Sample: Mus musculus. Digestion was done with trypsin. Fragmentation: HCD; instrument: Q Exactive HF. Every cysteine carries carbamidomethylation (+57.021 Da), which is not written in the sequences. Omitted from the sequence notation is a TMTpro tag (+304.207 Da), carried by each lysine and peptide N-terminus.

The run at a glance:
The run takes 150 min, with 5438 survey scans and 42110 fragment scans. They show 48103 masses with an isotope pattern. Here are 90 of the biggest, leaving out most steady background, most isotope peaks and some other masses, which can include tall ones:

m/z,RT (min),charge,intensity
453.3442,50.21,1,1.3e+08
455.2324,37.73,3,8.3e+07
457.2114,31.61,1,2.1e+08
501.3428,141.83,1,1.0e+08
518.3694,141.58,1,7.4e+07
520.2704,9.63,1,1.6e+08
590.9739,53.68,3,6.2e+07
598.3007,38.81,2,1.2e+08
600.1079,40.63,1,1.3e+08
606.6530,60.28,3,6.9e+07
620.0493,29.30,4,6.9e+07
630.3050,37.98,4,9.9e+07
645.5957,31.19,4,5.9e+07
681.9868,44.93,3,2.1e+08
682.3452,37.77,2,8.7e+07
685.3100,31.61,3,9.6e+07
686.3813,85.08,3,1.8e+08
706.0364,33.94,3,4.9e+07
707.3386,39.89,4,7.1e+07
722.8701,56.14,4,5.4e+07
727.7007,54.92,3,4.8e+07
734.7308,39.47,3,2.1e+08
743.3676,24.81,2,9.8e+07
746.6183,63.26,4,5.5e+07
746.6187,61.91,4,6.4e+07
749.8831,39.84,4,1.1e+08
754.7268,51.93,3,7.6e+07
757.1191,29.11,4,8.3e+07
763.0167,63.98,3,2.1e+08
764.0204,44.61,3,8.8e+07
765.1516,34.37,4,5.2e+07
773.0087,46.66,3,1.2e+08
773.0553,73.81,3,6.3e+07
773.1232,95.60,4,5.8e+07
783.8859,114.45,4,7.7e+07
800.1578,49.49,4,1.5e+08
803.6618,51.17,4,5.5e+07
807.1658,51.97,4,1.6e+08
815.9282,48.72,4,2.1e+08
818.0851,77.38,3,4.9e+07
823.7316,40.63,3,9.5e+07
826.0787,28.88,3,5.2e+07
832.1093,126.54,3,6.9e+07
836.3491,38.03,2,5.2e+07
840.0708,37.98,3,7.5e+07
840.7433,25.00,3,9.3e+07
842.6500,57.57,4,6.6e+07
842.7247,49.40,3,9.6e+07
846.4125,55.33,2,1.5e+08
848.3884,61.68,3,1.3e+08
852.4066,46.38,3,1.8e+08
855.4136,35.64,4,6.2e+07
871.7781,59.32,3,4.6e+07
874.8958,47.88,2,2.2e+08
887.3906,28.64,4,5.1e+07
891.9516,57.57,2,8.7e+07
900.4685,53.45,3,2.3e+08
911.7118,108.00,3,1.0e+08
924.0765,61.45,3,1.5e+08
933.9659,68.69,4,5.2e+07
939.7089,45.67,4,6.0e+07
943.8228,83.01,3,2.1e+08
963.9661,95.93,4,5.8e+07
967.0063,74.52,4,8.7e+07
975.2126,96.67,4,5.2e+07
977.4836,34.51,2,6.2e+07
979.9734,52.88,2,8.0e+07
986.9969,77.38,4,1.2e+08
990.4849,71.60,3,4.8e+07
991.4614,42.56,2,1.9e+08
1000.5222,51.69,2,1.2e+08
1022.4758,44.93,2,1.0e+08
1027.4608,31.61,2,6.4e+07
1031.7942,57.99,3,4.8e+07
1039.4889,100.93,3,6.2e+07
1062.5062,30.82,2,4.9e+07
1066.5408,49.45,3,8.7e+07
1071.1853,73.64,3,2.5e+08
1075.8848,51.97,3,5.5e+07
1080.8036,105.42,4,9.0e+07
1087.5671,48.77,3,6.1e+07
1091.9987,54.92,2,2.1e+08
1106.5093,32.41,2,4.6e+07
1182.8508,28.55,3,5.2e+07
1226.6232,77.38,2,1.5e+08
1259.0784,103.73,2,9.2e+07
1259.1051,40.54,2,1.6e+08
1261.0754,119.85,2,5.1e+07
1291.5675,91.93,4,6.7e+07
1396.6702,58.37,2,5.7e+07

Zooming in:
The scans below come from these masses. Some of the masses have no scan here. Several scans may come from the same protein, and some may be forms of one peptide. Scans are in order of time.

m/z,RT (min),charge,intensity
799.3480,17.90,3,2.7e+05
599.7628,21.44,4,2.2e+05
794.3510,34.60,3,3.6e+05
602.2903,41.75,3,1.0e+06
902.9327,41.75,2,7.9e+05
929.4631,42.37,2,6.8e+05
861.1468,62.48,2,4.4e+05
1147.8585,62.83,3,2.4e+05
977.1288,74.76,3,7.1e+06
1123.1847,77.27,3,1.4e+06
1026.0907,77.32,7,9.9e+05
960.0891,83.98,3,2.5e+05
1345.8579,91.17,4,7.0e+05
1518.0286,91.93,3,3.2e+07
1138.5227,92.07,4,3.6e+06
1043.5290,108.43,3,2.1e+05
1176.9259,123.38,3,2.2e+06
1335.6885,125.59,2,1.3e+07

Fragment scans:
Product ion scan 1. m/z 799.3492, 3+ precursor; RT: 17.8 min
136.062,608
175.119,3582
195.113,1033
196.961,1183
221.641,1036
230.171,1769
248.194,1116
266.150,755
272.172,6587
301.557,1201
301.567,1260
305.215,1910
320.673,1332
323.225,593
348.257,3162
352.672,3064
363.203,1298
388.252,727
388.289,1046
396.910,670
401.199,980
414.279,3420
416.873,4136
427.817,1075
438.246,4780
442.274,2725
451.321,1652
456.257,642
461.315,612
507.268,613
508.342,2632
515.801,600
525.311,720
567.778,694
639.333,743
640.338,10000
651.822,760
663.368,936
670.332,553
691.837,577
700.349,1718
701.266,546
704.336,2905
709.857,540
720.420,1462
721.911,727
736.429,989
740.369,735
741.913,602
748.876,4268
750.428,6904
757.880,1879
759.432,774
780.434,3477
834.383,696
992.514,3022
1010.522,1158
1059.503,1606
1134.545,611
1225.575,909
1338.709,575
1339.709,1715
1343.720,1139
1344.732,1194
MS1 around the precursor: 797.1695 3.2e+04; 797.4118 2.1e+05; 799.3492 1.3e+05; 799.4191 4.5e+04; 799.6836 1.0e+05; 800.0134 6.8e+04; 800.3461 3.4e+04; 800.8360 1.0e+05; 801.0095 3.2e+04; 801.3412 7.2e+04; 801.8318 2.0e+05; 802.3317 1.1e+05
Matches: {"HM[+15.9949]DPPPAPMQDRS[+79.9663]PS[+79.9663]PR": "90%"}
What each peak is:
b(3)-64: 640.338
y(2): 272.172
y(4)-98: 438.246
y(1): 175.119
a(1): 414.279
b(3)^2+: 352.672
b(3): 704.336
b(1): 442.274
intact tag: 305.215
internal-PPPA: 363.203
b(1)^2+: 221.641
b(4)^2+: 401.199
internal-PPA: 266.150
b(2)-64: 525.311

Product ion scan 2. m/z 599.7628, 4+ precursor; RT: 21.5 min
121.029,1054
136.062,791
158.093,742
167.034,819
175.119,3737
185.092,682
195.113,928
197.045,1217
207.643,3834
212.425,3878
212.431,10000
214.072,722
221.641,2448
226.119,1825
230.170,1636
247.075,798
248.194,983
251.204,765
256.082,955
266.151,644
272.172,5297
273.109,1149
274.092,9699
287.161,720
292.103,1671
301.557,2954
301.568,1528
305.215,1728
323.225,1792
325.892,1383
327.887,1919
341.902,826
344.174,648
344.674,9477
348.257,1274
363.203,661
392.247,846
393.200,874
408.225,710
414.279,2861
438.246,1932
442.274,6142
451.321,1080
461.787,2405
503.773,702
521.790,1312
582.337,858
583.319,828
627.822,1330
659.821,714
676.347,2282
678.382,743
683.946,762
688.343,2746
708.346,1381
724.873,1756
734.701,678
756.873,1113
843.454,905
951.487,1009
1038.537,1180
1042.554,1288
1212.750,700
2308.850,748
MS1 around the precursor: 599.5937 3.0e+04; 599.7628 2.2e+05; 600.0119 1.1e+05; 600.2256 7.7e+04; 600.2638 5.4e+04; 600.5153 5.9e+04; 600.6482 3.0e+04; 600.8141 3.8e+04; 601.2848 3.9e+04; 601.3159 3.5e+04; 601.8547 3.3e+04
The same neutral mass as scan 1, at another charge, but 4 min later. A modification may sit on another residue here, which would move the fragments between the two sites. Shared peaks include scan 1's b(1), b(1)^2+, y(1) and y(2).
Matches: {"HMDPPPAPM[+15.9949]QDRS[+79.9663]PS[+79.9663]PR": "90%"}
What each peak is:
b(3)^2+: 344.674
b(1): 442.274
y(2): 272.172
y(1): 175.119
a(1): 414.279
b(3): 688.343
b(1)^2+: 221.641
y(4)-98: 438.246
intact tag: 305.215
b(4)^2+: 393.200
y(1)-17: 158.093
b(2)^2+: 287.161
internal-PPPA: 363.203
internal-PPA: 266.151

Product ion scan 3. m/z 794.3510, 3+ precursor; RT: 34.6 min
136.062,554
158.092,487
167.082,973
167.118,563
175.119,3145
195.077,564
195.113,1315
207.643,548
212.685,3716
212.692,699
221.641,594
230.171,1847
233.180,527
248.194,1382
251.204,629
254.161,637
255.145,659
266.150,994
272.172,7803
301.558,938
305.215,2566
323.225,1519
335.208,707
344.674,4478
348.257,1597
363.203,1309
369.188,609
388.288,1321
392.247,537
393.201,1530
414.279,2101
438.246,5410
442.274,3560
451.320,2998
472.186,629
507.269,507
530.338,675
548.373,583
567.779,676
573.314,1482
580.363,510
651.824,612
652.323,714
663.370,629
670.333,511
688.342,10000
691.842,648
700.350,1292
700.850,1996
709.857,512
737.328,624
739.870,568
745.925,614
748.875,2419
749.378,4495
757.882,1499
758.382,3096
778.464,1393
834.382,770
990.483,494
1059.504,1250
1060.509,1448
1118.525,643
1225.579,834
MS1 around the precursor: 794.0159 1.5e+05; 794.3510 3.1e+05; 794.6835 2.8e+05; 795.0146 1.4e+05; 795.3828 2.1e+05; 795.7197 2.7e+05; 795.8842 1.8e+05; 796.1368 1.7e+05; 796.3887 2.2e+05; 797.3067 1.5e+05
Matches: {"HMDPPPAPMQDRS[+79.9663]PS[+79.9663]PR picked at isotope +1": "85%"}
What each peak is:
b(3): 688.342
y(2): 272.172
y(4)-98: 438.246
b(3)^2+: 344.674
b(1): 442.274
y(1): 175.119
intact tag: 305.215
a(1): 414.279
b(4)^2+: 393.201
b(2): 573.314
internal-PP: 195.113
internal-PPPA: 363.203
internal-PPA: 266.150
y(2)-17: 255.145
y(2)-18: 254.161
internal-PMQD: 472.186
b(1)^2+: 221.641
internal-PP-28: 167.118
b(3)-18: 670.333
y(1)-17: 158.092

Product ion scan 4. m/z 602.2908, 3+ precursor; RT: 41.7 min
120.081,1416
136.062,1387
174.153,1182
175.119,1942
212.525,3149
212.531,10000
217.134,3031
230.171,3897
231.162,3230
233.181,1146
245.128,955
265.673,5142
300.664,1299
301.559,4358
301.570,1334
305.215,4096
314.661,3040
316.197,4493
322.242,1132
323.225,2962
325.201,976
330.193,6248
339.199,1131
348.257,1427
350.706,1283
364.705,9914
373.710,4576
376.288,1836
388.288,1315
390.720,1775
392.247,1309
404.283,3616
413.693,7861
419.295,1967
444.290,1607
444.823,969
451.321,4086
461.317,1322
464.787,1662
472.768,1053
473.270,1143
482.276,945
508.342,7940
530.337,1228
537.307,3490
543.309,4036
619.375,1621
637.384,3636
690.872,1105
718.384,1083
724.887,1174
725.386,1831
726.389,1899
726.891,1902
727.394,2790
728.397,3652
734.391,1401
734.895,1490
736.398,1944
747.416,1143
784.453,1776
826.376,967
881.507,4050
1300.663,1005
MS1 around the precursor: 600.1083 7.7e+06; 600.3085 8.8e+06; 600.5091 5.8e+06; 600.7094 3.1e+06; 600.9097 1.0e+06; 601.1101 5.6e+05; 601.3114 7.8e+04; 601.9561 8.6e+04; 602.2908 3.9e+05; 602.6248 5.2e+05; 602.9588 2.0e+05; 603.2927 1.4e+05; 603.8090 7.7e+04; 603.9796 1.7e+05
Matches: {"RS[+79.9663]ES[+79.9663]PFEGK": "99%"}
What each peak is:
y(2): 508.342
b(4)-98^2+: 413.693
b(3)-98^2+: 330.193
b(2)-98^2+: 265.673
intact tag: 305.215
y(1): 451.321
y(5): 881.507
y(3): 637.384
b(1)^2+: 231.162
b(2)^2+: 314.661
y(4): 784.453
y(3)-18: 619.375
imm F: 120.081
b(1): 461.317
b(2)-98: 530.337
b(4)-98: 826.376

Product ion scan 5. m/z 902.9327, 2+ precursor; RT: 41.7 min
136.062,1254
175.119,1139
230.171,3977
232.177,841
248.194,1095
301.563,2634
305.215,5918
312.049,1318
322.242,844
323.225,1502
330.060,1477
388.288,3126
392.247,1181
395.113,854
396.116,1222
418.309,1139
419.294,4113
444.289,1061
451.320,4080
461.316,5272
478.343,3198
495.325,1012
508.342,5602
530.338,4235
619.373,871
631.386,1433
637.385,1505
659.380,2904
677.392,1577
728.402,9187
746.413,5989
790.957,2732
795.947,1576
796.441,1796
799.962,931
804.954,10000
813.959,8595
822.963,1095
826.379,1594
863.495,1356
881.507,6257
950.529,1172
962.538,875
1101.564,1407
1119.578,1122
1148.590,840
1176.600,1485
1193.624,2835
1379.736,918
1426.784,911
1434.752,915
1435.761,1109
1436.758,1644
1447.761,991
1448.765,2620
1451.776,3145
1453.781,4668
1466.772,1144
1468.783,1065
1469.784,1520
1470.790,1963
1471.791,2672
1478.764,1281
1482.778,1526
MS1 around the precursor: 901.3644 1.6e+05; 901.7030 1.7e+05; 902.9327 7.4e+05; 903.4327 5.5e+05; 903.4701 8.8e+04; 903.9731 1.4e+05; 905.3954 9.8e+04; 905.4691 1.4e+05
Same neutral mass as scan 4, in a different charge state and at about the same time. Recurring here: that scan's b(1), y(1), y(2), y(3) and y(5).
Matches: {"RS[+79.9663]ES[+79.9663]PFEGK": "99%"}
What each peak is:
y(5): 881.507
intact tag: 305.215
y(2): 508.342
b(1): 461.316
b(2)-98: 530.338
y(1): 451.320
b(3)-98: 659.380
b(4)-98: 826.379
y(3): 637.385
y(5)-18: 863.495
y(6)-98: 950.529
y(3)-18: 619.373

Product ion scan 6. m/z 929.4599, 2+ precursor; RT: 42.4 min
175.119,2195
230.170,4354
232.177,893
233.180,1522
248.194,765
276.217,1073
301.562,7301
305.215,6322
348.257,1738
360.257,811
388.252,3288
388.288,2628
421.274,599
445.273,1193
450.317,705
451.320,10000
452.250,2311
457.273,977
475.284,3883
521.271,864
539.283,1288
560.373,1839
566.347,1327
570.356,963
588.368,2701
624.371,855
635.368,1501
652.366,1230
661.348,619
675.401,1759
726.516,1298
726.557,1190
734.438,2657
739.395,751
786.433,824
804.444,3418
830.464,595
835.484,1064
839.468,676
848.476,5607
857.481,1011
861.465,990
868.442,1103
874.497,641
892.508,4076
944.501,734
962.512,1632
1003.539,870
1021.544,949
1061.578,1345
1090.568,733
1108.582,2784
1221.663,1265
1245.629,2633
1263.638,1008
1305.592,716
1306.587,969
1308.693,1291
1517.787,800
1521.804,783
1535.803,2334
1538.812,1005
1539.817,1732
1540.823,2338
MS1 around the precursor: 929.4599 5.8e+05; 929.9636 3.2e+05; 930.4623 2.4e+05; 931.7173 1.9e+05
Matches: {"M[+15.9949]SISEGTVS[+79.9663]DK": "98%"}
What each peak is:
y(1): 451.320
intact tag: 305.215
y(6)-98: 892.508
b(2)-64: 475.284
b(5)-64: 804.444
y(8)-98: 1108.582
b(3)-64: 588.368
y(4)-98: 734.438
b(1): 452.250
b(4)-64: 675.401
b(7)-64: 962.512
y(3)-98: 635.368
b(8)-64: 1061.578
y(2): 566.347
y(10)-98: 1308.693
b(2): 539.283
y(9)-98: 1221.663
b(3): 652.366
b(5): 868.442
y(5)-98: 835.484
b(6)-64: 861.465
y(7)-98: 1021.544
b(2)-18: 521.271
a(3): 624.371
b(4): 739.395

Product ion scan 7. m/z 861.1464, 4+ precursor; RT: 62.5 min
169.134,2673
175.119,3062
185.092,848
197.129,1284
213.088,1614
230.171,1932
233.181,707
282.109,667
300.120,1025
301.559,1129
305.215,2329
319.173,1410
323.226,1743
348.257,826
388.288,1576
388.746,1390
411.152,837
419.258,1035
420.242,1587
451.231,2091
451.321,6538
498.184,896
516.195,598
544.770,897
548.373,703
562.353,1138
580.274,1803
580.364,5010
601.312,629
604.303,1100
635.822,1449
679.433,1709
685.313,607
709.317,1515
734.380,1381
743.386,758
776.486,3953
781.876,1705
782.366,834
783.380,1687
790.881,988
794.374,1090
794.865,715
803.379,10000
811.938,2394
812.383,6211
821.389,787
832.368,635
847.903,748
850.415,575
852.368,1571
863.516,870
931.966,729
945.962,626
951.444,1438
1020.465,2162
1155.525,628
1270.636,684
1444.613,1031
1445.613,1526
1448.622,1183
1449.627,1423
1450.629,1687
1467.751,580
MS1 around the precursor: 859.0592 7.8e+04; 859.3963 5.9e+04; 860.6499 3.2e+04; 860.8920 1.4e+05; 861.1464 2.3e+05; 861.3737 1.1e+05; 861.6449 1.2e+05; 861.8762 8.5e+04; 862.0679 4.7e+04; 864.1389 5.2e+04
Matches: {"DENERAS[+79.9663]LS[+79.9663]PM[+15.9949]DEPVPDSESPVEK": "80%", "DENERAS[+79.9663]LSPM[+15.9949]DEPVPDS[+79.9663]ESPVEK": "5%"}
Localization is not certain.
What each peak is (first sequence):
y(1): 451.321
y(2): 580.364
y(4): 776.486
intact tag: 305.215
y(3): 679.433
b(1): 420.242
y(4)^2+: 388.746
y(2)-18: 562.353
internal-PDS: 300.120
b(7)-98^2+: 544.770
y(5): 863.516
internal-PDS-18: 282.109
b(8)-98^2+: 601.312
internal-PDSES: 516.195

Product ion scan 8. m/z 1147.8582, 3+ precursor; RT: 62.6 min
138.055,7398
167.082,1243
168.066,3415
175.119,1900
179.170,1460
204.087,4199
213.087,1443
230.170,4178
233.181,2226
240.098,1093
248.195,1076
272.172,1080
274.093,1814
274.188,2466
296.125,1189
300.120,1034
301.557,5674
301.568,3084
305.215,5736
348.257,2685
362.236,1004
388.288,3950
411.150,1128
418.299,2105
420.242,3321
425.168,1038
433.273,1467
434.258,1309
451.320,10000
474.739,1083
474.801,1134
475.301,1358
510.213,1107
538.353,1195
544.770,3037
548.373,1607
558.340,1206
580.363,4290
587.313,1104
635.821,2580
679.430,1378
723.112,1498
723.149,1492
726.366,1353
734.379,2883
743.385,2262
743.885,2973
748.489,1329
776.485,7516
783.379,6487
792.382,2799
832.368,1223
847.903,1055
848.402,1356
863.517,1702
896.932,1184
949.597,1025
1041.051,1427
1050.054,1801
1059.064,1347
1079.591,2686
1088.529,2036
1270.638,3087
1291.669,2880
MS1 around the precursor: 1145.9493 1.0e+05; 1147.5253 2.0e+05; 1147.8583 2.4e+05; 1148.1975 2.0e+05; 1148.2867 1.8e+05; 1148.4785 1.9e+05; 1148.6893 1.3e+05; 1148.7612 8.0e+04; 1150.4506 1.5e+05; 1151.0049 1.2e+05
Matches: {"DENERAS[+79.9663]LS[+79.9663]PM[+15.9949]DEPVPDSESPVEK": "90%"}
What each peak is:
y(1): 451.320
y(4): 776.485
intact tag: 305.215
y(2): 580.363
b(1): 420.242
b(7)-98^2+: 544.770
y(9): 1291.669
y(7): 1079.591
b(7)-98: 1088.529
y(5): 863.517
y(3): 679.430
b(5)^2+: 474.739
internal-PDS: 300.120

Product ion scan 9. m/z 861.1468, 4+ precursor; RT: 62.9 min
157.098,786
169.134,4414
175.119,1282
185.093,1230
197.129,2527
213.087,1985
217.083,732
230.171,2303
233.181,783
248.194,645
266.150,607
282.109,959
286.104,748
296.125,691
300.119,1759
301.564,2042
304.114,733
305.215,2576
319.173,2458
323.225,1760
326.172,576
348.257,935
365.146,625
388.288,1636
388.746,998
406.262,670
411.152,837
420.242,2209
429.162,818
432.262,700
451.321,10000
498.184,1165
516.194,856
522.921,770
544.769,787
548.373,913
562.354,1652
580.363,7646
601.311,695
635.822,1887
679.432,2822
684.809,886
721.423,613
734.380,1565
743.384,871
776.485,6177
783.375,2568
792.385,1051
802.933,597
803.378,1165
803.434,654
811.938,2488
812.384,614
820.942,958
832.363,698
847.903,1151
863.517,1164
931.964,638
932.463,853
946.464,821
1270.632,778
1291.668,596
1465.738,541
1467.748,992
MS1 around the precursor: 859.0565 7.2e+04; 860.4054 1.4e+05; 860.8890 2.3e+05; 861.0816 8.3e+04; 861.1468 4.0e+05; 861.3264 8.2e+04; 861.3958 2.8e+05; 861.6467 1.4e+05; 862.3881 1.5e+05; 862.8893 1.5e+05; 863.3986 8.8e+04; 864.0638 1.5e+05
Same neutral mass as scan 8, at another charge and at about the same time. Recurring here: that scan's b(1), y(1), y(2), y(3), y(4), y(5) and y(9).
Matches: {"DENERAS[+79.9663]LS[+79.9663]PM[+15.9949]DEPVPDSESPVEK": "90%"}
What each peak is:
y(1): 451.321
y(2): 580.363
y(4): 776.485
y(3): 679.432
intact tag: 305.215
b(1): 420.242
internal-PDS: 300.119
y(2)-18: 562.354
y(5): 863.517
y(4)^2+: 388.746
internal-PDS-18: 282.109
b(9)-98^2+: 684.809
internal-PDSES: 516.194
internal-PDSE: 429.162
b(7)-98^2+: 544.769
internal-SES-18: 286.104
internal-SES: 304.114
y(5)^2+: 432.262
b(8)-98^2+: 601.311
y(9): 1291.668
internal-EPV: 326.172

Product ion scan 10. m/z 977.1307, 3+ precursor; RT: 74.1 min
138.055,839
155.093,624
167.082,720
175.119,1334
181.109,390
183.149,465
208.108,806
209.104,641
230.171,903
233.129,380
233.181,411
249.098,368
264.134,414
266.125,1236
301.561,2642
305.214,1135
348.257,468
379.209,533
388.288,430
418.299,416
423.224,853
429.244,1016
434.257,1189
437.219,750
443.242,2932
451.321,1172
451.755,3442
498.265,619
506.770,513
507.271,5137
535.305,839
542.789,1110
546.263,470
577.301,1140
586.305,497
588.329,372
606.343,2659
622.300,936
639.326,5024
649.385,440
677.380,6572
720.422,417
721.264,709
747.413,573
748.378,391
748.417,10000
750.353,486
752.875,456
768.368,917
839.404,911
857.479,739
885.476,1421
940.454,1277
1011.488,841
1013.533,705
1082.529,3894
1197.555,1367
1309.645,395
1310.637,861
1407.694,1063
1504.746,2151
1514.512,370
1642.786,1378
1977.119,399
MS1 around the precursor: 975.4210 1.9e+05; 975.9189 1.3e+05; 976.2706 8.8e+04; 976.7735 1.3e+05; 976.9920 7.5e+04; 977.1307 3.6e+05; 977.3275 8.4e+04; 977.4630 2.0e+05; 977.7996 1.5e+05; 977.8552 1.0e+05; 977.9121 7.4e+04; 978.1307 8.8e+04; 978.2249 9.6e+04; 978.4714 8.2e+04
Matches: {"ETAAAHQASSS[+79.9663]PPIDAATAEPYGFR": "75%", "ETAAAHQAS[+79.9663]SSPPIDAATAEPYGFR": "10%", "ETAAAHQASS[+79.9663]SPPIDAATAEPYGFR": "10%"}
Localization is not certain.
What each peak is (first sequence):
b(5): 748.417
b(4): 677.380
b(7)^2+: 507.271
y(5): 639.326
y(10): 1082.529
b(6)^2+: 443.242
b(3): 606.343
y(14): 1504.746
b(6): 885.476
y(11): 1197.555
y(1): 175.119
y(8): 940.454
internal-HQ: 266.125
b(1): 434.257
b(9)-18^2+: 577.301
intact tag: 305.214
b(8)^2+: 542.789
y(13): 1407.694
y(5)-17: 622.300
y(6): 768.368
y(7): 839.404
y(12): 1310.637
internal-PPID: 423.224
y(9): 1011.488
b(2): 535.305
a(6): 857.479
b(7): 1013.533
internal-AH: 209.104
b(7)-18^2+: 498.265
y(3): 379.209
b(9)^2+: 586.305
y(6)-18: 750.353
y(14)^2+: 752.875
a(4): 649.385
a(5): 720.422
internal-AH-28: 181.109
b(3)-18: 588.329

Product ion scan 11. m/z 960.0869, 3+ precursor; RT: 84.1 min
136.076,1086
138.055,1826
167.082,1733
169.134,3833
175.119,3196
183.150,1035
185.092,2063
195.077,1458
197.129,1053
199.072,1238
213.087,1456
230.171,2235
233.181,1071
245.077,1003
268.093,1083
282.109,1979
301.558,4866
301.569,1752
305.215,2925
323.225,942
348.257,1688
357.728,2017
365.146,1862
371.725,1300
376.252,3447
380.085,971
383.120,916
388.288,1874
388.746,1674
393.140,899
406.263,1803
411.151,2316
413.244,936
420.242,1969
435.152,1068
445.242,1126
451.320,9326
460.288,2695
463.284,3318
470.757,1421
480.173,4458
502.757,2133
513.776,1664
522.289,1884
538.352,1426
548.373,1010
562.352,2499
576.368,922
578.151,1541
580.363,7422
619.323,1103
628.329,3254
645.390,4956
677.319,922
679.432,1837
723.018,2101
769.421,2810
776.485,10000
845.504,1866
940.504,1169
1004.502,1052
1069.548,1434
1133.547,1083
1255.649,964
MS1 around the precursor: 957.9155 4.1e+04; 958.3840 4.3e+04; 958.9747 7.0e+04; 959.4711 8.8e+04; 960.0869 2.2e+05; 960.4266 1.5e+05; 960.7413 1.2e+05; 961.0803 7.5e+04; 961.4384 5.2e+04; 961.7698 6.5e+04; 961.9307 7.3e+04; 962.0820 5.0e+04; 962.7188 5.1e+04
Compared with scan 8, the neutral mass is about 563.31 Da lighter. Recurring here: that scan's y(1), y(2), y(3) and y(4).
Matches: {"ASLS[+79.9663]PM[+15.9949]DEPVPDS[+79.9663]ES[+79.9663]PVEK": "99%"}
What each peak is:
y(4): 776.485
y(1): 451.320
y(2): 580.363
b(4)-98: 645.390
b(1): 376.252
b(2): 463.284
intact tag: 305.215
y(2)-18: 562.352
y(5)-98: 845.504
y(3): 679.432
a(1): 348.257
y(4)^2+: 388.746
b(8)-98: 1133.547
b(7)-98: 1004.502
a(3): 548.373
internal-PDS[+79.9663]: 380.085
b(3): 576.368
y(9)-98^2+: 677.319

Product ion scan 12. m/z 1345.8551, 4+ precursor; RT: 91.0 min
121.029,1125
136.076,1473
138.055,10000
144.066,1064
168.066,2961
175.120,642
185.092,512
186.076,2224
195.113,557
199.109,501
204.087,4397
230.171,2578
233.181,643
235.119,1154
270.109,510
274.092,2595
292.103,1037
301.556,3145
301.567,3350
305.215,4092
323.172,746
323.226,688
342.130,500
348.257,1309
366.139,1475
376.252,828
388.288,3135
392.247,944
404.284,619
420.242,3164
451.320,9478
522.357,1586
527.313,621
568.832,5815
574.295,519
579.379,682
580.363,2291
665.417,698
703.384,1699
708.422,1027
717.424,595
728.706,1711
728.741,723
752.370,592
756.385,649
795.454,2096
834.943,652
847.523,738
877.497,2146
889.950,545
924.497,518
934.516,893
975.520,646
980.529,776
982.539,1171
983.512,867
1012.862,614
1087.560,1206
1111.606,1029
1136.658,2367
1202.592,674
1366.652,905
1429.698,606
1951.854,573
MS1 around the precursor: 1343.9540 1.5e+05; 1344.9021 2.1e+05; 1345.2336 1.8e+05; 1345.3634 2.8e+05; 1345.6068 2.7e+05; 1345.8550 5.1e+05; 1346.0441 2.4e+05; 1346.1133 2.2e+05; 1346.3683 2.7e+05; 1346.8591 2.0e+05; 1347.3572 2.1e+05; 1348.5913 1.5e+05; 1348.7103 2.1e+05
Matches: {"DSGGKT[+79.9663]PGDFNYAYQKPENAAGS[+79.9663]PDEEDYDYESQEK picked at isotope +2": "40%", "DSGGKT[+79.9663]PGDFNY[+79.9663]AYQKPEN[+0.9840]AAGSPDEEDYDYESQEK picked at isotope +1": "15%", "DSGGKT[+79.9663]PGDFN[+0.9840]Y[+79.9663]AYQKPENAAGSPDEEDYDYESQEK picked at isotope +1": "10%", "DSGGKT[+79.9663]PGDFNY[+79.9663]AYQKPENAAGSPDEEDYDYESQEK picked at isotope +2": "5%"}
What each peak is (first sequence):
y(1): 451.320
b(6)-98^2+: 568.832
intact tag: 305.215
b(1): 420.242
b(6)-98: 1136.658
y(2): 580.363
y(4): 795.454
b(9)-98^2+: 703.384
imm Y: 136.076
y(6): 1087.560
y(3): 708.422
a(1): 392.247
y(7): 1202.592
b(5)^2+: 527.313
b(9)^2+: 752.370
y(5): 924.497
internal-PGD: 270.109
internal-PDE: 342.130

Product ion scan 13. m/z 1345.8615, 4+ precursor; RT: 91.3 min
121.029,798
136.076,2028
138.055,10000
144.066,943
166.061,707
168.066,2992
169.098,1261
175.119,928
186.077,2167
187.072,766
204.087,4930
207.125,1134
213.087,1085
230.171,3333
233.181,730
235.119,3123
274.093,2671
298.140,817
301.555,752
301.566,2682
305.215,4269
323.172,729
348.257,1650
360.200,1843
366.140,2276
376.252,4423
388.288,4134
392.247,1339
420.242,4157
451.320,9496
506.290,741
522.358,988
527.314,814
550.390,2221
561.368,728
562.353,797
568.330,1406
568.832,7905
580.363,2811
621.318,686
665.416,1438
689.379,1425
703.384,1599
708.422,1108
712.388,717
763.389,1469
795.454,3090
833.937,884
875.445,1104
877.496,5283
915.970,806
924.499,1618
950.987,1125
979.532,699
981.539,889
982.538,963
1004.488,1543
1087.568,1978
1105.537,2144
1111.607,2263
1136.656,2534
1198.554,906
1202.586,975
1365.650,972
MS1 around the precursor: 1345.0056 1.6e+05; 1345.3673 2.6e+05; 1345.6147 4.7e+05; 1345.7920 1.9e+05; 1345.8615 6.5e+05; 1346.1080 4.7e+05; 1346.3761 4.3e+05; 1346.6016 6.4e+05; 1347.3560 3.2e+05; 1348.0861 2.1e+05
Matches: {"DSGGKT[+79.9663]PGDFNYAYQKPENAAGS[+79.9663]PDEEDYDYESQEK picked at isotope +2": "75%", "DSGGKT[+79.9663]PGDFNYAY[+79.9663]QKPENAAGSPDEEDYDYESQEK picked at isotope +2": "10%"}
Localization is not certain.
What each peak is (first sequence):
y(1): 451.320
b(6)-98^2+: 568.832
intact tag: 305.215
b(1): 420.242
y(4): 795.454
y(2): 580.363
b(6)-98: 1136.656
imm Y: 136.076
y(6): 1087.568
y(5): 924.499
b(9)-98^2+: 703.384
a(1): 392.247
b(13)-98^2+: 950.987
y(3): 708.422
y(7): 1202.586
y(8): 1365.650
b(11)-98^2+: 833.937
b(5)^2+: 527.314
y(2)-18: 562.353
b(4): 621.318

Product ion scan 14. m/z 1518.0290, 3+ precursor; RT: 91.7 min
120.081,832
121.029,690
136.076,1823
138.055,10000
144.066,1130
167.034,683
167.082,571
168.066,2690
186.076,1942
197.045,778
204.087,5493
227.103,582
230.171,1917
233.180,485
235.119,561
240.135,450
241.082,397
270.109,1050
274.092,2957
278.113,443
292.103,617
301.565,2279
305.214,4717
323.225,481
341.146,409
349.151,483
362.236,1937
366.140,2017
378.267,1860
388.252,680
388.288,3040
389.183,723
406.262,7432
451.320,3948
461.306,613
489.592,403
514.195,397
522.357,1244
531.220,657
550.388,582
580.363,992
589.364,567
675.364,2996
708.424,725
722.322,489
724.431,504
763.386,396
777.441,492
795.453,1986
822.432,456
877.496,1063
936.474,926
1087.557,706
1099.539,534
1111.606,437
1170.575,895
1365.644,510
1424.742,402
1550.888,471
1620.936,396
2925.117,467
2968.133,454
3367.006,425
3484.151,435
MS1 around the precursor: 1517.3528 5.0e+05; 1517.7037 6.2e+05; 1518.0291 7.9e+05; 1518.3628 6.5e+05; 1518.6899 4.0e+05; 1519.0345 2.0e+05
Matches: {"TPGDFNYAYQKPENAAGS[+79.9663]PDEEDYDYESQEK picked at isotope +2": "65%", "TPGDFNYAY[+79.9663]QKPENAAGSPDEEDYDYESQEK picked at isotope +2": "20%"}
Localization is not certain.
What each peak is (first sequence):
b(1): 406.262
intact tag: 305.214
y(1): 451.320
b(4): 675.364
y(4): 795.453
a(1): 378.267
imm Y: 136.076
internal-PGD: 270.109
y(2): 580.363
b(6): 936.474
b(8): 1170.575
imm F: 120.081
y(3): 708.424
y(6): 1087.557
internal-PGDFN: 531.220
b(7): 1099.539
y(8): 1365.644
internal-YQK: 724.431
y(4)-18: 777.441
internal-NYA: 349.151
b(5): 822.432
internal-PEN: 341.146

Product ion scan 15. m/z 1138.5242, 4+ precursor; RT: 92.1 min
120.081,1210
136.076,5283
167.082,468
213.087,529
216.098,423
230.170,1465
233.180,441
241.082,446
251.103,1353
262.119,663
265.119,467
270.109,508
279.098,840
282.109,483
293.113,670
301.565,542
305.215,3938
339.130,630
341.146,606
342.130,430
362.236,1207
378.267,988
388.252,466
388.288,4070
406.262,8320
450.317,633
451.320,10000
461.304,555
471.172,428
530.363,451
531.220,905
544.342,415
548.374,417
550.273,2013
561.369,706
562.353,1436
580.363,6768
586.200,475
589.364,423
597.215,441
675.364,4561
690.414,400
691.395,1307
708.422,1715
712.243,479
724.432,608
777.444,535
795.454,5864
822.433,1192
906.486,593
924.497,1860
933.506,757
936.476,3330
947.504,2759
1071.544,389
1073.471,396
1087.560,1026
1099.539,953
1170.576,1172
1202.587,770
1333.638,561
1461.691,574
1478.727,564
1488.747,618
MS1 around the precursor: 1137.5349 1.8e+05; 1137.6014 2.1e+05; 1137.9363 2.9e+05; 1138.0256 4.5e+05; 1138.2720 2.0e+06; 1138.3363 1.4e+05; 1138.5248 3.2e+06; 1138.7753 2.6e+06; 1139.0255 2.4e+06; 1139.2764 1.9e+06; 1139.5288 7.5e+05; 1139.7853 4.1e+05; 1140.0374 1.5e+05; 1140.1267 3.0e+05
Matches: {"TPGDFNYAYQKPENAAGS[+79.9663]PDEEDYDYESQEK picked at isotope +1": "95%"}
What each peak is:
y(1): 451.320
b(1): 406.262
y(2): 580.363
y(4): 795.454
imm Y: 136.076
b(4): 675.364
intact tag: 305.215
b(6): 936.476
b(11)^2+: 947.504
y(5): 924.497
y(3): 708.422
y(2)-18: 562.353
internal-DY-28: 251.103
y(3)-17: 691.395
imm F: 120.081
b(5): 822.433
b(8): 1170.576
y(6): 1087.560
a(1): 378.267
b(7): 1099.539
internal-PGDFN: 531.220
internal-DY: 279.098
y(7): 1202.587
internal-QK: 561.369
internal-YE: 293.113
internal-FN: 262.119
internal-YQK: 724.432
internal-PEN: 341.146
y(5)-18: 906.486
b(10): 1461.691
b(9): 1333.638
y(4)-18: 777.444
internal-PD: 213.087
internal-PGD: 270.109
internal-PDEED: 586.200
internal-YE-28: 265.119
internal-KP: 530.363
internal-PDE: 342.130
internal-PDEE: 471.172
internal-SQ: 216.098
y(3)-18: 690.414
a(7): 1071.544

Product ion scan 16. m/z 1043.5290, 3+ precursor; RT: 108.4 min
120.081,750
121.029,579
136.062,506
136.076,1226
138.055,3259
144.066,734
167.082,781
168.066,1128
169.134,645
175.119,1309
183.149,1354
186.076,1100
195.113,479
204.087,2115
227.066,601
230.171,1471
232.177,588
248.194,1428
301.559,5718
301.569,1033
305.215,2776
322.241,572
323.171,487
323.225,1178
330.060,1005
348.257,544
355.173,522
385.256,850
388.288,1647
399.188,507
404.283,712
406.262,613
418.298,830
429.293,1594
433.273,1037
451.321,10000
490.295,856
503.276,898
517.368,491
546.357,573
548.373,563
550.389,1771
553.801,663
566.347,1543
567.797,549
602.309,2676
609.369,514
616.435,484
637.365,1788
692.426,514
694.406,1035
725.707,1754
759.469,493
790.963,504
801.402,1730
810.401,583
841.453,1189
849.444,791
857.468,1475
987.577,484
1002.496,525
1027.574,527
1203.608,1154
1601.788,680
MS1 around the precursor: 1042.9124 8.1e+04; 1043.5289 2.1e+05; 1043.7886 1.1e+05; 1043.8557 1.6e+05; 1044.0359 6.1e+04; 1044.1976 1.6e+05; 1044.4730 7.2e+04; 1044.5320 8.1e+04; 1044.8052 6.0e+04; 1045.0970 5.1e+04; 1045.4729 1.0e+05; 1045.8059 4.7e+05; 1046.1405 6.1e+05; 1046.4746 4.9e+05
Matches: {"QGFPDRES[+79.9663]PVSDLTSTGLYQDK": "90%"}
What each peak is:
y(1): 451.321
intact tag: 305.215
b(8)-98^2+: 602.309
b(3): 637.365
b(12)-98^2+: 801.402
y(2): 566.347
y(4): 857.468
imm Y: 136.076
b(8)-98: 1203.608
b(1): 433.273
y(3): 694.406
b(6)^2+: 503.276
b(2): 490.295
b(5): 849.444
imm F: 120.081
b(12)-98: 1601.788
b(7)^2+: 567.797
y(6): 1027.574
b(16)-98^2+: 1002.496
a(3): 609.369
internal-PVSD: 399.188

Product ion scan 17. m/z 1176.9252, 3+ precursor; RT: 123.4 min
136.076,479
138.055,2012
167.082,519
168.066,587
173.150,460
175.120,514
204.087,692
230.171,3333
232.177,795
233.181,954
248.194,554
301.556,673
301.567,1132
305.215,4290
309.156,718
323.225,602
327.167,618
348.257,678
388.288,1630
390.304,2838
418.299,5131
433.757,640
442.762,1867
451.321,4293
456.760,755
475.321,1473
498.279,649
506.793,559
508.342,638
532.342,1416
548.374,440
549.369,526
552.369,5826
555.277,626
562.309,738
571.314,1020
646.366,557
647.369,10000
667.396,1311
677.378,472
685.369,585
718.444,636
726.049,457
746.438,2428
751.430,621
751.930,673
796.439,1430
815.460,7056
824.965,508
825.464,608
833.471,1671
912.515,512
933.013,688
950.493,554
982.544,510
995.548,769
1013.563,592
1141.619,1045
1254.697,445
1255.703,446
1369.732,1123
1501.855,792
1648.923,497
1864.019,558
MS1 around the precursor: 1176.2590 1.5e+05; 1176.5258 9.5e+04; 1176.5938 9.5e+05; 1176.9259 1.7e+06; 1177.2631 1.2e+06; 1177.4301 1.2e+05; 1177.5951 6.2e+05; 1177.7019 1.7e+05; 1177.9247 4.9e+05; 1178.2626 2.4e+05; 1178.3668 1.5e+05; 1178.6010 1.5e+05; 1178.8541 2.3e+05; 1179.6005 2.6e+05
Matches: {"LGGDVSPT[+79.9663]QIDVSQFGS[+79.9663]FKEDTK picked at isotope +1": "50%", "LGGDVS[+79.9663]PTQIDVSQFGS[+79.9663]FKEDTK picked at isotope +1": "45%"}
Localization is not certain.
What each peak is (first sequence):
b(4): 647.369
b(6)-18: 815.460
y(2): 552.369
b(1): 418.299
y(1): 451.321
intact tag: 305.215
a(1): 390.304
b(5): 746.438
b(6): 833.471
b(2): 475.321
y(4): 796.439
b(3): 532.342
y(3): 667.396
b(11)-98: 1369.732
b(9)-98: 1141.619
y(8)-98: 1501.855
y(8)-98^2+ 13C: 751.930
a(5): 718.444
y(8)-98^2+: 751.430
y(9)-98^2+ 13C: 825.464
b(8)-98: 1013.563
y(11)-98: 1864.019
b(7)-18: 912.515
y(9)-98^2+: 824.965
y(9)-98: 1648.923
internal-KED: 677.378
b(10)-98 13C: 1255.703
b(10)-98: 1254.697

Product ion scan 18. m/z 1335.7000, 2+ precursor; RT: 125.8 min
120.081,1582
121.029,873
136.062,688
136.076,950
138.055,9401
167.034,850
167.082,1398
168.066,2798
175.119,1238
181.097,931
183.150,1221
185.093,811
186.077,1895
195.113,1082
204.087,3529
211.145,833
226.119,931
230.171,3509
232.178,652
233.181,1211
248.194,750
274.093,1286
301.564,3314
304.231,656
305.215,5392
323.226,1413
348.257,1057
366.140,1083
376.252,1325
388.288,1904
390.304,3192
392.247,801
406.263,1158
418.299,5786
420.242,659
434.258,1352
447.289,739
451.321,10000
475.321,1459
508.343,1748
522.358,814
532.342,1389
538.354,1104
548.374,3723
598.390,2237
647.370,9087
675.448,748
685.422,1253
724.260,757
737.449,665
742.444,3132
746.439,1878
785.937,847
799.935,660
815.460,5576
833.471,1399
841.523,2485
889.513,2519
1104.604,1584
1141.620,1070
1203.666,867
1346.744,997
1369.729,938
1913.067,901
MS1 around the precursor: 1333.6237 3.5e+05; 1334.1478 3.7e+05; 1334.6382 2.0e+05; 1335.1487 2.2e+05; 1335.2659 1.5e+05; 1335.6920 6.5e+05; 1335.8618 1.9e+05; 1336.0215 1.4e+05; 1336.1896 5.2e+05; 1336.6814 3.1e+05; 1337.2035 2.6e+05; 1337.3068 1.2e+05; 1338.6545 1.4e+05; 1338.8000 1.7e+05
Matches: {"LGGDVSPT[+79.9663]QIDVSQFGSFK": "70%", "LGGDVS[+79.9663]PTQIDVSQFGSFK": "20%"}
Localization is not certain.
What each peak is (first sequence):
y(1): 451.321
b(4): 647.370
b(1): 418.299
b(6)-18: 815.460
intact tag: 305.215
a(1): 390.304
y(4): 742.444
y(5): 889.513
y(2): 598.390
b(5): 746.439
y(7): 1104.604
imm F: 120.081
b(2): 475.321
b(6): 833.471
internal-SP-18: 167.082
b(3): 532.342
y(3): 685.422
b(9)-98: 1141.620
b(11)-98: 1369.729
y(8): 1203.666
internal-SP: 185.093

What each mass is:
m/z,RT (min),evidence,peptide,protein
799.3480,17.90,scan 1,HM[+15.9949]DPPPAPMQDRS[+79.9663]PS[+79.9663]PR,Map1b
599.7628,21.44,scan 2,HMDPPPAPM[+15.9949]QDRS[+79.9663]PS[+79.9663]PR,Map1b
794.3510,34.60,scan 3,HMDPPPAPMQDRS[+79.9663]PS[+79.9663]PR picked at isotope +1,Map1b
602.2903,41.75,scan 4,RS[+79.9663]ES[+79.9663]PFEGK,Map1b
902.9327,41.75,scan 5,RS[+79.9663]ES[+79.9663]PFEGK,Map1b
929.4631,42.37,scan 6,M[+15.9949]SISEGTVS[+79.9663]DK,Map1b
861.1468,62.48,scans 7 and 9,DENERAS[+79.9663]LS[+79.9663]PM[+15.9949]DEPVPDSESPVEK,Map1b
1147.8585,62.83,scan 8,DENERAS[+79.9663]LS[+79.9663]PM[+15.9949]DEPVPDSESPVEK,Map1b
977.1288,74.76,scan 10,ETAAAHQASSS[+79.9663]PPIDAATAEPYGFR (site uncertain),Map1b
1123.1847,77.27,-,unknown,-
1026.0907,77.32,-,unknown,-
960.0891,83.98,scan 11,ASLS[+79.9663]PM[+15.9949]DEPVPDS[+79.9663]ES[+79.9663]PVEK,Map1b
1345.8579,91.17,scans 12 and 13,DSGGKT[+79.9663]PGDFNYAYQKPENAAGS[+79.9663]PDEEDYDYESQEK picked at isotope +2 (site uncertain),Map1b
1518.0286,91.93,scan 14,TPGDFNYAYQKPENAAGS[+79.9663]PDEEDYDYESQEK picked at isotope +2 (site uncertain),Map1b
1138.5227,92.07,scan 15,TPGDFNYAYQKPENAAGS[+79.9663]PDEEDYDYESQEK picked at isotope +1,Map1b
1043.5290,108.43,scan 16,QGFPDRES[+79.9663]PVSDLTSTGLYQDK,Map1b
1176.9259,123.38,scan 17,LGGDVSPT[+79.9663]QIDVSQFGS[+79.9663]FKEDTK picked at isotope +1 (site uncertain),Map1b
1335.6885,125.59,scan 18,LGGDVSPT[+79.9663]QIDVSQFGSFK (site uncertain),Map1b

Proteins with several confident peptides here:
- Scans 1, 2, 3, 4, 5, 6, 7, 8, 9, 10, 11, 13, 14, 15, 16, 17 and 18: 11 peptides of Microtubule-associated protein 1B (Map1b, P14873). These scans cover residues 1365-1388, 1419-1427, 1431-1452, 1492-1525, 1805-1829, 1855-1890 and 2193-2209 of its 2464 residues. Scan 12 may belong here too.